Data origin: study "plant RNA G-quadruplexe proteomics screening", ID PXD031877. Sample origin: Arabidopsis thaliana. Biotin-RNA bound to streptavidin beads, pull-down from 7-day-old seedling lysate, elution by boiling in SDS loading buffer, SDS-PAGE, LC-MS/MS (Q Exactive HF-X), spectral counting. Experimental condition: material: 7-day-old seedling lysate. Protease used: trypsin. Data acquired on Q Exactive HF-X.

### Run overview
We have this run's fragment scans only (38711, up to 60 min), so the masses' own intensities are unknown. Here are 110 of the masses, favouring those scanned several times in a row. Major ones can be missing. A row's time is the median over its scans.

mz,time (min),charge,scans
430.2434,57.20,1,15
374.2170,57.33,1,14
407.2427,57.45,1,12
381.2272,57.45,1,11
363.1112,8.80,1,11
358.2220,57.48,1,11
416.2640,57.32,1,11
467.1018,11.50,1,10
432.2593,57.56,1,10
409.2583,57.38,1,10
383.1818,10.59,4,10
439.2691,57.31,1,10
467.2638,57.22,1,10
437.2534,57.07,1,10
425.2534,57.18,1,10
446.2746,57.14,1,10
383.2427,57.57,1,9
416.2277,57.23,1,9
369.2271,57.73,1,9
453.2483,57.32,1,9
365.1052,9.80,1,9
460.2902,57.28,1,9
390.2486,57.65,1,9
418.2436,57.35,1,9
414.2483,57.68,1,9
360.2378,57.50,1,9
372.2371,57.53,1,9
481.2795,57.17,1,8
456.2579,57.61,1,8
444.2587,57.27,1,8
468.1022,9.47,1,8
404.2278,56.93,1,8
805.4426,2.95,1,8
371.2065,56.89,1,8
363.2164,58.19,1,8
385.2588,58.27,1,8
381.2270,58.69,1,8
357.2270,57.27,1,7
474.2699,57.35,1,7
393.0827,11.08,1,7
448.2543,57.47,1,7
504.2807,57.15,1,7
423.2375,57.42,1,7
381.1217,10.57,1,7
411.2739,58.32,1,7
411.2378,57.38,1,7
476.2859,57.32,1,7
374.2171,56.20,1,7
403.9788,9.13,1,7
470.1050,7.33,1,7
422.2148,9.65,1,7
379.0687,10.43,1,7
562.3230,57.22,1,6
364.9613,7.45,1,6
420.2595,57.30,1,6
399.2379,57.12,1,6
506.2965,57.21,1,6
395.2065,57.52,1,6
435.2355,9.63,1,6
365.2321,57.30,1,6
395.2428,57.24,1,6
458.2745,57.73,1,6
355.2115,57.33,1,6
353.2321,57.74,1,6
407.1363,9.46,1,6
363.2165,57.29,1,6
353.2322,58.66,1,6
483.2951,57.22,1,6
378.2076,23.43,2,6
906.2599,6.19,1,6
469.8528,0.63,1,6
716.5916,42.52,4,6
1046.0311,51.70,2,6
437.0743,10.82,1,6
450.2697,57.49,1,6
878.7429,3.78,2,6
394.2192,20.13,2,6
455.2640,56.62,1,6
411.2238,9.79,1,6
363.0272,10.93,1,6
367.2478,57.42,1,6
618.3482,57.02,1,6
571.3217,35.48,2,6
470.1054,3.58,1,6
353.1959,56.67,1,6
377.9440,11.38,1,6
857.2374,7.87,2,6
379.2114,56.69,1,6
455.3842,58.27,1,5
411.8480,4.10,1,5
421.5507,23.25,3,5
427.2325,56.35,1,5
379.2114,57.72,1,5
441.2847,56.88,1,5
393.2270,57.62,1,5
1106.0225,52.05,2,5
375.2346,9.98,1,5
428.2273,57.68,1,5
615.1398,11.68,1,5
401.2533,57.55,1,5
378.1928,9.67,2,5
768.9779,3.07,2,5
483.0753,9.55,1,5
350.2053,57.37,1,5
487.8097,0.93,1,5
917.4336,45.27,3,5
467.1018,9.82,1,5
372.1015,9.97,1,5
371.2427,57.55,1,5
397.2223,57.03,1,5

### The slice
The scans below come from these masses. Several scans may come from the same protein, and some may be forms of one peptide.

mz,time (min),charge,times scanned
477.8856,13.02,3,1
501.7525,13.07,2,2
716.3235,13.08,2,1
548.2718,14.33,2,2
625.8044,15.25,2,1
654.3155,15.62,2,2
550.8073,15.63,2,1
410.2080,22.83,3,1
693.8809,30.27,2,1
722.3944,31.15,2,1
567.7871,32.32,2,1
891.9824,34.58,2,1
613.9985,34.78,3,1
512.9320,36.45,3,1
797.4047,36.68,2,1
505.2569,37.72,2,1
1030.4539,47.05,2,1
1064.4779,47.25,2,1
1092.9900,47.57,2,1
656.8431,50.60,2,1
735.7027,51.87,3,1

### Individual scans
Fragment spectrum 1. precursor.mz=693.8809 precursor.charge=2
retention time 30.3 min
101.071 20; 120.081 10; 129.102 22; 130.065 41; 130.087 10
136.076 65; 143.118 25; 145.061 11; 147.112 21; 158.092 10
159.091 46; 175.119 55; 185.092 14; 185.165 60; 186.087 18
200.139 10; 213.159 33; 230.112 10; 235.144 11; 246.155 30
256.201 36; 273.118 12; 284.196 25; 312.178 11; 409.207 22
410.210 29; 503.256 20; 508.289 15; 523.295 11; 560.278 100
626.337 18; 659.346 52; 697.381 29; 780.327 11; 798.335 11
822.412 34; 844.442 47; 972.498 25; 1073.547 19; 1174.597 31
Candidate: VITTQFASNIHR
Match confidence: 99%
Marked peaks:
- 101.07: imm(Q)
- 120.08: imm(F)
- 158.09: y1-NH3
- 175.12: y1
- 185.17: a2
- 213.16: b2
- 273.12: int(ASN)
- 312.18: y2
- 626.34: y5
- 697.38: y6
- 844.44: y7
- 972.50: y8
- 1073.55: y9
- 1174.60: y10

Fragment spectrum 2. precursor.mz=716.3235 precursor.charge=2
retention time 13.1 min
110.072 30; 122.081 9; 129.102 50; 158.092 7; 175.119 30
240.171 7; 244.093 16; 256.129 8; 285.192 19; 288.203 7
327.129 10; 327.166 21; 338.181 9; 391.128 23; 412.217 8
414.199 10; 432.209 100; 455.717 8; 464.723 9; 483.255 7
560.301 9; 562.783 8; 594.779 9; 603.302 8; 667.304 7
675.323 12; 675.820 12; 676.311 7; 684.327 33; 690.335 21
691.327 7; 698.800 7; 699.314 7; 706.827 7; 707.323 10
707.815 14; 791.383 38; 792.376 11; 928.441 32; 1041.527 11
Candidate: NEM(ox)LHTSGHAYR
Match confidence: 99%
Marked peaks:
- 110.07: imm(H)
- 158.09: y1-NH3
- 175.12: y1
- 244.09: b2
- 327.13: b3-CH4SO
- 338.18: y2
- 391.13: b3
- 455.72: y8-H2O++
- 464.72: y8++
- 562.78: y10-CH4SO++
- 594.78: y10++
- 603.30: y5
- 684.33: prec-CH4SO++
- 690.34: y6
- 707.32: prec-H2O++
- 707.82: prec-NH3++
- 791.38: y7
- 928.44: y8
- 1041.53: y9

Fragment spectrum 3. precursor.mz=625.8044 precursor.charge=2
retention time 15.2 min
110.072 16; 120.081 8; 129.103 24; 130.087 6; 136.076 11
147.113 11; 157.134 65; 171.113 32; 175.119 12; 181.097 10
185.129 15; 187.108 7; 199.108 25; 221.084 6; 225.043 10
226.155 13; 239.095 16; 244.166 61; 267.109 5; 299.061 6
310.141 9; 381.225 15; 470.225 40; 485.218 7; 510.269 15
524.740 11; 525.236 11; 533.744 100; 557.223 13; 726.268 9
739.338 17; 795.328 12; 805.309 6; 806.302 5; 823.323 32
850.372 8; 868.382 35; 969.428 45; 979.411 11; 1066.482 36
Candidate: ALPTENDEHPK
Match confidence: 99%
Marked peaks:
- 110.07: imm(H)
- 129.10: y1-H2O
- 130.09: y1-NH3
- 147.11: y1
- 157.13: a2
- 171.11: int(PT-CO)
- 181.10: int(PT-H2O)
- 185.13: b2
- 199.11: int(PT)
- 226.16: y2-H2O
- 244.17: y2
- 267.11: int(EH)
- 381.23: y3
- 485.22: y8++
- 510.27: y4
- 524.74: y9-H2O++
- 525.24: y9-NH3++
- 533.74: y9++
- 557.22: int(PTEND)
- 739.34: y6
- 850.37: y7-H2O
- 868.38: y7
- 969.43: y8
- 1066.48: y9

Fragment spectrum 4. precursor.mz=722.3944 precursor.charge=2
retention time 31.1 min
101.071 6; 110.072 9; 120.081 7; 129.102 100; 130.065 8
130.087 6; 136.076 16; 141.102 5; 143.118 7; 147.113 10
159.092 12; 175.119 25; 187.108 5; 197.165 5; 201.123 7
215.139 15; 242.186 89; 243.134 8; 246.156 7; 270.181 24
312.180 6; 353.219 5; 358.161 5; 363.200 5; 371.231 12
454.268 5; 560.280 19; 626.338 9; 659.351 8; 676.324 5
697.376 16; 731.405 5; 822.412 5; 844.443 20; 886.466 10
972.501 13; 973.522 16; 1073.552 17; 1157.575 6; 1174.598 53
Candidate: (cam)-VITTQFASNIHR
Match confidence: 30%
Marked peaks:
- 101.07: imm(Q)
- 110.07: imm(H)
- 120.08: imm(F)
- 129.10: a1
- 175.12: y1
- 215.14: int(IT)
- 242.19: a2
- 270.18: b2
- 312.18: y2
- 353.22: b3-H2O
- 371.23: b3
- 454.27: b4-H2O
- 626.34: y5
- 697.38: y6
- 844.44: y7
- 972.50: y8
- 1073.55: y9
- 1157.58: y10-NH3
- 1174.60: y10

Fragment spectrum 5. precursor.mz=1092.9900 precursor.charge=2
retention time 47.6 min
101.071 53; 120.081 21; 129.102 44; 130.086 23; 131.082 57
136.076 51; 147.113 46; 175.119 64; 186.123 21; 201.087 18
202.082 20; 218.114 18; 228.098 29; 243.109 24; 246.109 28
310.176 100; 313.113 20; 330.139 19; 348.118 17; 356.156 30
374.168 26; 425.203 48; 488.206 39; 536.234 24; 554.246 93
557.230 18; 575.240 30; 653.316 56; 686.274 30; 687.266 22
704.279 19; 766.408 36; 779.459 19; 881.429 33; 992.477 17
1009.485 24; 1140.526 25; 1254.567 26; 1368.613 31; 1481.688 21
Candidate: (cam)-TSQNSELNNMQDLVEDYK
Match confidence: 70%
Marked peaks:
- 101.07: imm(Q)
- 129.10: y1-H2O
- 130.09: y1-NH3
- 131.08: a1
- 136.08: imm(Y)
- 147.11: y1
- 202.08: int(NS)
- 218.11: a2
- 228.10: b2-H2O
- 243.11: int(QN)
- 246.11: b2
- 310.18: y2
- 330.14: int(SQN)
- 356.16: b3-H2O
- 374.17: b3
- 425.20: y3
- 488.21: b4
- 536.23: y4-H2O
- 554.25: y4
- 557.23: b5-H2O
- 575.24: b5
- 653.32: y5
- 686.27: b6-H2O
- 687.27: b6-NH3
- 704.28: b6
- 881.43: y7
- 1009.49: y8
- 1140.53: y9
- 1254.57: y10
- 1368.61: y11
- 1481.69: y12

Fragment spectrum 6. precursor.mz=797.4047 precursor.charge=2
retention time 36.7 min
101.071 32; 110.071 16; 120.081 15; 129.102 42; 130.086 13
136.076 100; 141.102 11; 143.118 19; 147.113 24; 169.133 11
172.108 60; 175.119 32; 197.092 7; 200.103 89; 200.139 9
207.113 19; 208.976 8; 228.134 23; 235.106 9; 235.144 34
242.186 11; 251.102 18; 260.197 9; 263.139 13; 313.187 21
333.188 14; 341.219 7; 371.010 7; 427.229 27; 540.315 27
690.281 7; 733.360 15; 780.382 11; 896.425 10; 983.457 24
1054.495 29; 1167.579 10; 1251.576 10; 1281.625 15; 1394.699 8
Candidate: (cam)-AALNLASYGSSHAFK
Match confidence: 70%
Marked peaks:
- 101.07: a1
- 110.07: imm(H)
- 120.08: imm(F)
- 129.10: y1-H2O
- 130.09: y1-NH3
- 136.08: imm(Y)
- 147.11: y1
- 172.11: a2
- 200.10: b2
- 200.14: int(LN-CO)
- 228.13: int(LN)
- 251.10: int(SY)
- 313.19: b3
- 341.22: int(LNL)
- 427.23: b4
- 540.32: b5
- 733.36: y7
- 896.43: y8
- 983.46: y9
- 1054.50: y10
- 1167.58: y11
- 1281.63: y12
- 1394.70: y13

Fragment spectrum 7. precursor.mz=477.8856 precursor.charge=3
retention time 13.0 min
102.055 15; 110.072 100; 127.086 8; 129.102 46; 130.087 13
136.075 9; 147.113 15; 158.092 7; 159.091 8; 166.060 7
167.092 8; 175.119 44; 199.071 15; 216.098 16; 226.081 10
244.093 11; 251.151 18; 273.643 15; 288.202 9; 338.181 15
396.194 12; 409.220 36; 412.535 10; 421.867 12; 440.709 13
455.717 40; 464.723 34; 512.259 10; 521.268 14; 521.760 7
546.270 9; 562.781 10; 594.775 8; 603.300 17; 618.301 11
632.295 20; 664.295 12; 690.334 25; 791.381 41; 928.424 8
The same neutral mass as scan 2, at another charge and at about the same time. Recurring here: scan 2's b2, y1, y2, y5, y6, y7 and y8++.
Candidate: NEM(ox)LHTSGHAYR
Match confidence: 99%
Marked peaks:
- 102.06: imm(E)
- 110.07: imm(H)
- 136.08: imm(Y)
- 158.09: y1-NH3
- 175.12: y1
- 216.10: a2
- 226.08: b2-H2O
- 244.09: b2
- 251.15: int(LH)
- 273.64: y4++
- 338.18: y2
- 396.19: y7++
- 409.22: y3
- 455.72: y8-H2O++
- 464.72: y8++
- 512.26: y9-H2O++
- 521.27: y9++
- 603.30: y5
- 690.33: y6
- 791.38: y7

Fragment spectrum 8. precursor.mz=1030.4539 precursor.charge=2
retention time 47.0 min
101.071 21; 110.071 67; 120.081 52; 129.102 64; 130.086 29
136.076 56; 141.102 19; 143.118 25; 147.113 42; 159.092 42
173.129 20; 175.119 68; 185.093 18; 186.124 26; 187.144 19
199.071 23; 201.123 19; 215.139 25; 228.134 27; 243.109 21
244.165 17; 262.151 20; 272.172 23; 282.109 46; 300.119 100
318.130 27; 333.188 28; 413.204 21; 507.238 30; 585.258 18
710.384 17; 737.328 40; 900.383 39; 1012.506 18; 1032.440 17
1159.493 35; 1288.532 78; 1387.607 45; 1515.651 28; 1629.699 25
Candidate: DTTLNGGVEQM(cam)YTEMASR
Match confidence: 25%
Other contenders: DTTLNGGVEQMYTE(cam)MASR (5%); DTTLNGGVE(cam)QMYTEMASR (5%)
The peaks do not settle the modification site.
Marked peaks for the leading candidate:
- 101.07: imm(Q)
- 136.08: imm(Y)
- 175.12: y1
- 199.07: b2-H2O
- 262.15: y2
- 300.12: b3-H2O
- 318.13: b3
- 333.19: y3
- 413.20: b4-H2O
- 1515.65: y13
- 1629.70: y14

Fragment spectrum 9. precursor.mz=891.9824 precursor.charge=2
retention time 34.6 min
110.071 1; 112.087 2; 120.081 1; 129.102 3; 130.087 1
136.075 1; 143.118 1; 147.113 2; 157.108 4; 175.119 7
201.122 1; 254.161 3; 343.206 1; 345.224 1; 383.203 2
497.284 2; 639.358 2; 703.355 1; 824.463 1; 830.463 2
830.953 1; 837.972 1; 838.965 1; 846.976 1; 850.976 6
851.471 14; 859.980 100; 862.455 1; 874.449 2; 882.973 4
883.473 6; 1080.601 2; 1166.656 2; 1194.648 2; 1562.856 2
Candidate: RPEVIAIATENPM(ox)AVR
Match confidence: 90%
Marked peaks:
- 112.09: imm(R-NH3)
- 157.11: y1-H2O
- 175.12: y1
- 254.16: b2
- 345.22: y3
- 383.20: b3
- 639.36: y6-CH4SO
- 703.36: y6
- 859.98: prec-CH4SO++
- 882.97: prec-H2O++
- 883.47: prec-NH3++
- 1080.60: b10
- 1166.66: a11
- 1194.65: b11
- 1562.86: y15-CH4SO

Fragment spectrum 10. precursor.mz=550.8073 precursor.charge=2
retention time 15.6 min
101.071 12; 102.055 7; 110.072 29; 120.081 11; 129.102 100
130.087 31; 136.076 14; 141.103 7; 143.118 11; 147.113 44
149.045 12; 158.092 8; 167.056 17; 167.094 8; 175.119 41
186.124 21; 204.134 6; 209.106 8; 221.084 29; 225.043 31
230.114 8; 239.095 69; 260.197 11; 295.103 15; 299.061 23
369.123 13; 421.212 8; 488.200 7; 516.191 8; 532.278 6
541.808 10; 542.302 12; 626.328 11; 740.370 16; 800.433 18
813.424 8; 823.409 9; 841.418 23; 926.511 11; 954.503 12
Candidate: RPGVSENTLK
Match confidence: 85%
Marked peaks:
- 102.06: imm(E)
- 129.10: y1-H2O
- 130.09: y1-NH3
- 147.11: y1
- 260.20: y2
- 421.21: b8++
- 541.81: prec-H2O++
- 626.33: b6
- 740.37: b7
- 813.42: a8
- 823.41: b8-H2O
- 841.42: b8
- 926.51: a9
- 954.50: b9

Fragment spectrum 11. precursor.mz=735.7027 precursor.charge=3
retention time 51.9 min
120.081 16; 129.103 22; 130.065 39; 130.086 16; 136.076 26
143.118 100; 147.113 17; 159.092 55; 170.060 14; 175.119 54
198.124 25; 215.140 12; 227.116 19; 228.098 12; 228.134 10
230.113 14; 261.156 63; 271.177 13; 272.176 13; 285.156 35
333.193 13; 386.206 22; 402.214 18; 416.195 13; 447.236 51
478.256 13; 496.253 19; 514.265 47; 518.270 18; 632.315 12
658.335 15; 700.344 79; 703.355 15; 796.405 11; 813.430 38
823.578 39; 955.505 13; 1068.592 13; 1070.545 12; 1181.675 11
Candidate: not identified

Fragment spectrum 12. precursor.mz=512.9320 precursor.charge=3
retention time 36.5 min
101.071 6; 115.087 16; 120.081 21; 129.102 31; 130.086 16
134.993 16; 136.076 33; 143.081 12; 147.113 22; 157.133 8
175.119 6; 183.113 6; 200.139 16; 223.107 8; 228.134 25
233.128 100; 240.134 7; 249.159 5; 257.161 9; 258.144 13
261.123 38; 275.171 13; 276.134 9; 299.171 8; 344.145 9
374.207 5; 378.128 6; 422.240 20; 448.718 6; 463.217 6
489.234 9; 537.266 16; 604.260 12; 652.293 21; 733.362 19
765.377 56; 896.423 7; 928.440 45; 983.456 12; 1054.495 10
Candidate: AALNLASYGSSHAFK
Match confidence: 99%
Marked peaks:
- 115.09: a2
- 120.08: imm(F)
- 129.10: y1-H2O
- 130.09: y1-NH3
- 136.08: imm(Y)
- 143.08: b2
- 147.11: y1
- 183.11: y3++
- 299.17: int(ALN)
- 448.72: y8++
- 733.36: y7
- 896.42: y8
- 983.46: y9
- 1054.50: y10

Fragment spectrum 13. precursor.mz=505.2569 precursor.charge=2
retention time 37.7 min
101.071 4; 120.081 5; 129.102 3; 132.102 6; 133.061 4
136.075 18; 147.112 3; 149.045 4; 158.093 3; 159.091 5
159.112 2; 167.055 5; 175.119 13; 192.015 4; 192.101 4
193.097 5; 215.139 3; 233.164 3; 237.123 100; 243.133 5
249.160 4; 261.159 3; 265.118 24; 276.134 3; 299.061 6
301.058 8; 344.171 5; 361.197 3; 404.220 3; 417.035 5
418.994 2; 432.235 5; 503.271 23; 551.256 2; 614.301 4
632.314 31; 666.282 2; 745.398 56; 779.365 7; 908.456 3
Candidate: TYLEAAWR
Match confidence: 99%
Marked peaks:
- 136.08: imm(Y)
- 158.09: y1-NH3
- 159.09: imm(W)
- 175.12: y1
- 215.14: int(LE-CO)
- 237.12: a2
- 243.13: int(LE)
- 265.12: b2
- 344.17: y2-NH3
- 361.20: y2
- 432.24: y3
- 503.27: y4
- 614.30: y5-H2O
- 632.31: y5
- 745.40: y6
- 908.46: y7

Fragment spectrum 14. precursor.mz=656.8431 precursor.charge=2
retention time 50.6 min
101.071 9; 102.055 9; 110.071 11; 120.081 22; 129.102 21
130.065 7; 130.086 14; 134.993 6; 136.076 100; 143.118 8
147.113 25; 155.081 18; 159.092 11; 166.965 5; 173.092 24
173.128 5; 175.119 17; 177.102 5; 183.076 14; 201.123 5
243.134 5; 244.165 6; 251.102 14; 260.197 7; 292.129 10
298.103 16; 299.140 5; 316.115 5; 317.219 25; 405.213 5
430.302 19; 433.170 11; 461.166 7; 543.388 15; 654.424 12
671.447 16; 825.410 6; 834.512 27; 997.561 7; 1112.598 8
Candidate: EADYYQLLGLK
Match confidence: 99%
Marked peaks:
- 101.07: imm(Q)
- 102.06: a1
- 129.10: y1-H2O
- 130.09: y1-NH3
- 136.08: imm(Y)
- 147.11: y1
- 173.09: a2
- 183.08: b2-H2O
- 260.20: y2
- 292.13: int(YQ)
- 298.10: b3-H2O
- 316.12: b3
- 317.22: y3
- 405.21: int(YQL)
- 430.30: y4
- 461.17: b4-H2O
- 543.39: y5
- 654.42: y6-NH3
- 671.45: y6
- 834.51: y7
- 997.56: y8
- 1112.60: y9

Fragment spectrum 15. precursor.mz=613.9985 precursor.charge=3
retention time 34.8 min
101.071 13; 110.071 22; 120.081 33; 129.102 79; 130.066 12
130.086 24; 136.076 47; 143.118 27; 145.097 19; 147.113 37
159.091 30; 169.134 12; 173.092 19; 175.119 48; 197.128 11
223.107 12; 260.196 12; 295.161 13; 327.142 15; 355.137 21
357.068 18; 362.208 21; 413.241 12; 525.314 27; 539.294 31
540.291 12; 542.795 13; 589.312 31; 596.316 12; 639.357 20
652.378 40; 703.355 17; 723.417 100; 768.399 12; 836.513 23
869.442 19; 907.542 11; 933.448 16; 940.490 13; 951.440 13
Candidate: (cam)-RPEVIAIATENPM(ox)AVR
Match confidence: 50%
Other contenders: RPE(cam)VIAIATENPM(ox)AVR (15%)
The peaks do not settle the modification site.
Marked peaks for the leading candidate:
- 175.12: y1
- 295.16: y5++
- 362.21: b6++
- 413.24: int(EVIA)
- 525.31: y5-CH4SO
- 539.29: b4
- 589.31: y5
- 639.36: y6-CH4SO
- 652.38: b5
- 703.36: y6
- 723.42: b6
- 768.40: y7-CH4SO
- 907.54: b8
- 933.45: y8
- 940.49: y9-CH4SO

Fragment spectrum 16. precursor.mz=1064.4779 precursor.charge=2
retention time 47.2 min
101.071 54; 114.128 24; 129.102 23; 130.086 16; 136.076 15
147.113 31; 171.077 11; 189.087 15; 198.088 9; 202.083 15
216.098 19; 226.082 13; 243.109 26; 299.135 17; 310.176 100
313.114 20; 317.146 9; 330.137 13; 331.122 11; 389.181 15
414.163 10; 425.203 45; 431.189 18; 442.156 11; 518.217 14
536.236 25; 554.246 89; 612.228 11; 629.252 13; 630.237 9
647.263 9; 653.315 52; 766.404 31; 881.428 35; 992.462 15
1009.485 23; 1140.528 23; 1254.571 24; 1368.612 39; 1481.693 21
Candidate: TSQNSELNNMQDLVEDYK
Match confidence: 99%
Marked peaks:
- 101.07: imm(Q)
- 129.10: y1-H2O
- 130.09: y1-NH3
- 136.08: imm(Y)
- 147.11: y1
- 171.08: b2-H2O
- 189.09: b2
- 198.09: int(SQ-H2O)
- 202.08: int(NS)
- 216.10: int(SQ)
- 243.11: int(QN)
- 299.14: b3-H2O
- 310.18: y2
- 317.15: b3
- 414.16: b4-NH3
- 425.20: y3
- 431.19: b4
- 518.22: b5
- 536.24: y4-H2O
- 554.25: y4
- 629.25: b6-H2O
- 630.24: b6-NH3
- 647.26: b6
- 653.32: y5
- 766.40: y6
- 881.43: y7
- 992.46: y8-NH3
- 1009.49: y8
- 1140.53: y9
- 1254.57: y10
- 1368.61: y11
- 1481.69: y12

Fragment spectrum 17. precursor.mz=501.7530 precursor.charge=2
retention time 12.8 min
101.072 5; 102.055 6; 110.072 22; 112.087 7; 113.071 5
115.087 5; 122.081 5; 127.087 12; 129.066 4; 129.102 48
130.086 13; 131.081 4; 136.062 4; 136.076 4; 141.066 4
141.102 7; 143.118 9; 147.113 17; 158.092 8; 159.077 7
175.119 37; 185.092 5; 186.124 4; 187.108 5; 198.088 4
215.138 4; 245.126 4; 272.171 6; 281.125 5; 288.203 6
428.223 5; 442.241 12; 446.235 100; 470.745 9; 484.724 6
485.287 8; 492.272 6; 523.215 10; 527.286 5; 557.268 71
Candidate: (cam)-RLDDPSSR
Match confidence: 20%
Other contenders: RLD(cam)DPSSR (10%)
The peaks do not settle the modification site.
Marked peaks for the leading candidate:
- 112.09: imm(R-NH3)
- 158.09: y1-NH3
- 175.12: y1
- 185.09: int(PS)
- 245.13: y2-NH3
- 428.22: y4-H2O
- 442.24: b3
- 446.24: y4
- 557.27: b4

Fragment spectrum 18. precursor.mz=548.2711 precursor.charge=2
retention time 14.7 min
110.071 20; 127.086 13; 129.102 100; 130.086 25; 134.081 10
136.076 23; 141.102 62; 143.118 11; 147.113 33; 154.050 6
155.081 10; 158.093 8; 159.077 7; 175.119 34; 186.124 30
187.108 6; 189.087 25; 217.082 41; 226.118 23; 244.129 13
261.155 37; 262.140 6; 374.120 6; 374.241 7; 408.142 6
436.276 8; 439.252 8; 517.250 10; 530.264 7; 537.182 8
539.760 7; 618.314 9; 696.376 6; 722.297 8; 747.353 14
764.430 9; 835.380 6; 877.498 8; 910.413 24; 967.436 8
Candidate: (cam)-KYEDEINK
Match confidence: 70%
Other contenders: K(cam)YEDEINK (15%)
The peaks do not settle the modification site.
Marked peaks for the leading candidate:
- 129.10: y1-H2O
- 130.09: y1-NH3
- 136.08: imm(Y)
- 147.11: y1
- 186.12: b1
- 244.13: y2-NH3
- 261.16: y2
- 374.12: int(EDE)
- 374.24: y3
- 408.14: int(YED)
- 537.18: int(YEDE)
- 539.76: prec-NH3++
- 618.31: y5
- 722.30: b5
- 747.35: y6
- 835.38: b6
- 910.41: y7

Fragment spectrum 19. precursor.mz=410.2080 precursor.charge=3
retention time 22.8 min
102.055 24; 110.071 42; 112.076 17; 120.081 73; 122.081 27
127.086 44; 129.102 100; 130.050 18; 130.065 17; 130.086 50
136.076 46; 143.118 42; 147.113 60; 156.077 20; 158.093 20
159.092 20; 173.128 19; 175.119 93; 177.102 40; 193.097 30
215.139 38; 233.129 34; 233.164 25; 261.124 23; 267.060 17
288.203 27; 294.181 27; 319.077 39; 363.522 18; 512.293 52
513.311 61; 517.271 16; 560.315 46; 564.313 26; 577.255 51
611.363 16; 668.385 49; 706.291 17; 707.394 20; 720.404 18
Candidate: NGEM(ox)LGVSHLR
Match confidence: 99%
Marked peaks:
- 102.06: imm(E)
- 110.07: imm(H)
- 158.09: y1-NH3
- 175.12: y1
- 288.20: y2
- 512.29: y4
- 611.36: y5
- 668.39: y6

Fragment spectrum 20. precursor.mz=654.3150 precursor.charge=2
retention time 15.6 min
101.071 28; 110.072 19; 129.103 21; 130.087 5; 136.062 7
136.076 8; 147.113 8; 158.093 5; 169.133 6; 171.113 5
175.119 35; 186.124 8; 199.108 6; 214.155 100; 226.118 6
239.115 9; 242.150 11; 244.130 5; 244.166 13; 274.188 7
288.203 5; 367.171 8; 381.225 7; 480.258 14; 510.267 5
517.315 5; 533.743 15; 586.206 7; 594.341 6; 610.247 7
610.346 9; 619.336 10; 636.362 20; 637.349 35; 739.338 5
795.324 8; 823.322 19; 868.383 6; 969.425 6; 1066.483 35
Compared with scan 3, this peptide measures about 57.02 Da heavier. Shared peaks include scan 3's y2, y3, y4, y6, y7, y8, y9 and y9++. Shifted by that mass: scan 3's b2 to 242.15.
Candidate: (cam)-ALPTENDEHPK
Match confidence: 70%
Marked peaks:
- 101.07: a1
- 110.07: imm(H)
- 129.10: y1-H2O
- 130.09: y1-NH3
- 147.11: y1
- 171.11: int(PT-CO)
- 199.11: int(PT)
- 214.16: a2
- 242.15: b2
- 244.17: y2
- 381.23: y3
- 510.27: y4
- 533.74: y9++
- 739.34: y6
- 868.38: y7
- 969.43: y8
- 1066.48: y9

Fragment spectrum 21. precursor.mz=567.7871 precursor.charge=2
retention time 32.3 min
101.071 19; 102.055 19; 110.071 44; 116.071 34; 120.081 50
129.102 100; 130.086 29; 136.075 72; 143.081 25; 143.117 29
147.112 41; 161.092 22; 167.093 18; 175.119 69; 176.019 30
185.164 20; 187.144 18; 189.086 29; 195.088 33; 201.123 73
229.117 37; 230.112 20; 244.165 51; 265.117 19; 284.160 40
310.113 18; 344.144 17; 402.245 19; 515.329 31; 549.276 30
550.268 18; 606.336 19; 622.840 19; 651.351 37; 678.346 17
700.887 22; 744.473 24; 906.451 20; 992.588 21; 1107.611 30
Candidate: VEDIEAYAPK
Match confidence: 99%
Marked peaks:
- 102.06: imm(E)
- 129.10: y1-H2O
- 130.09: y1-NH3
- 136.08: imm(Y)
- 147.11: y1
- 201.12: a2
- 229.12: b2
- 244.17: y2
- 344.14: b3
- 678.35: y6
- 906.45: y8

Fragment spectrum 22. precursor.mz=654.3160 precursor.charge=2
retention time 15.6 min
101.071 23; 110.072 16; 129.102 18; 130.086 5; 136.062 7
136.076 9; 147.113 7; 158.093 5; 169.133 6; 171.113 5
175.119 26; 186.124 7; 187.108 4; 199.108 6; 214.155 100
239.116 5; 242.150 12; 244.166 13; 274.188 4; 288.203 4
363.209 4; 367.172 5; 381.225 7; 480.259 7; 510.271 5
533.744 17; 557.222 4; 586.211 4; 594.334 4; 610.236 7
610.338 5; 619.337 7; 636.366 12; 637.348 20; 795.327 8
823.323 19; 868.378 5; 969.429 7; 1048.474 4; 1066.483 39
Relative to scan 3, the neutral mass is about 57.02 Da heavier. Shared peaks include scan 3's y1, y2, y3, y4, y7, y8, y9 and y9++. Shifted by that mass: that scan's b2 to 242.15.
Candidate: (cam)-ALPTENDEHPK
Match confidence: 70%
Marked peaks:
- 101.07: a1
- 110.07: imm(H)
- 129.10: y1-H2O
- 130.09: y1-NH3
- 147.11: y1
- 171.11: int(PT-CO)
- 199.11: int(PT)
- 214.16: a2
- 242.15: b2
- 244.17: y2
- 381.23: y3
- 510.27: y4
- 533.74: y9++
- 557.22: int(PTEND)
- 868.38: y7
- 969.43: y8
- 1048.47: y9-H2O
- 1066.48: y9

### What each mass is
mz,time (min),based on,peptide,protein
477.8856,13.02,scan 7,NEM(ox)LHTSGHAYR,RNJ
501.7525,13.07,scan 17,(cam)-RLDDPSSR (only a guess),"ATS3A, if the peptide is right"
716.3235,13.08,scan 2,NEM(ox)LHTSGHAYR,RNJ
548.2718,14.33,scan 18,(cam)-KYEDEINK (site uncertain),-
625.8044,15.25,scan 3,ALPTENDEHPK,RPL18AC
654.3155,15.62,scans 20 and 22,(cam)-ALPTENDEHPK (uncertain),"RPL18AC, if the peptide is right"
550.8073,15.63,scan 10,RPGVSENTLK,RNJ
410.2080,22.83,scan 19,NGEM(ox)LGVSHLR,RNJ
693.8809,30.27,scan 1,VITTQFASNIHR,RNJ
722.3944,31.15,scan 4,(cam)-VITTQFASNIHR (only a guess),"RNJ, if the peptide is right"
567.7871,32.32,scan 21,VEDIEAYAPK,RNJ
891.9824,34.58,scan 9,RPEVIAIATENPM(ox)AVR,RNJ
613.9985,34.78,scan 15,(cam)-RPEVIAIATENPM(ox)AVR (only a guess),"RNJ, if the peptide is right"
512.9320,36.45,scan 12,AALNLASYGSSHAFK,RNJ
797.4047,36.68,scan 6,(cam)-AALNLASYGSSHAFK (uncertain),"RNJ, if the peptide is right"
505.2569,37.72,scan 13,TYLEAAWR,RNJ
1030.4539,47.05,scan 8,DTTLNGGVEQM(cam)YTEMASR (only a guess),"RPL18AC, if the peptide is right"
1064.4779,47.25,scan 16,TSQNSELNNMQDLVEDYK,-
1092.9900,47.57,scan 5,(cam)-TSQNSELNNMQDLVEDYK (uncertain),-
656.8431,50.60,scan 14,EADYYQLLGLK,FIP2
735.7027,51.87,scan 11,unknown,-

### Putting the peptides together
- Scans 1, 2, 7, 9, 10, 12, 13, 19 and 21: 8 peptides of Ribonuclease J (RNJ, Q84W56). These scans cover residues 330-341, 365-372, 386-395, 410-424, 464-475, 520-530, 586-595 and 655-670 of its 911 residues. Scans 4, 6 and 15 may belong here too.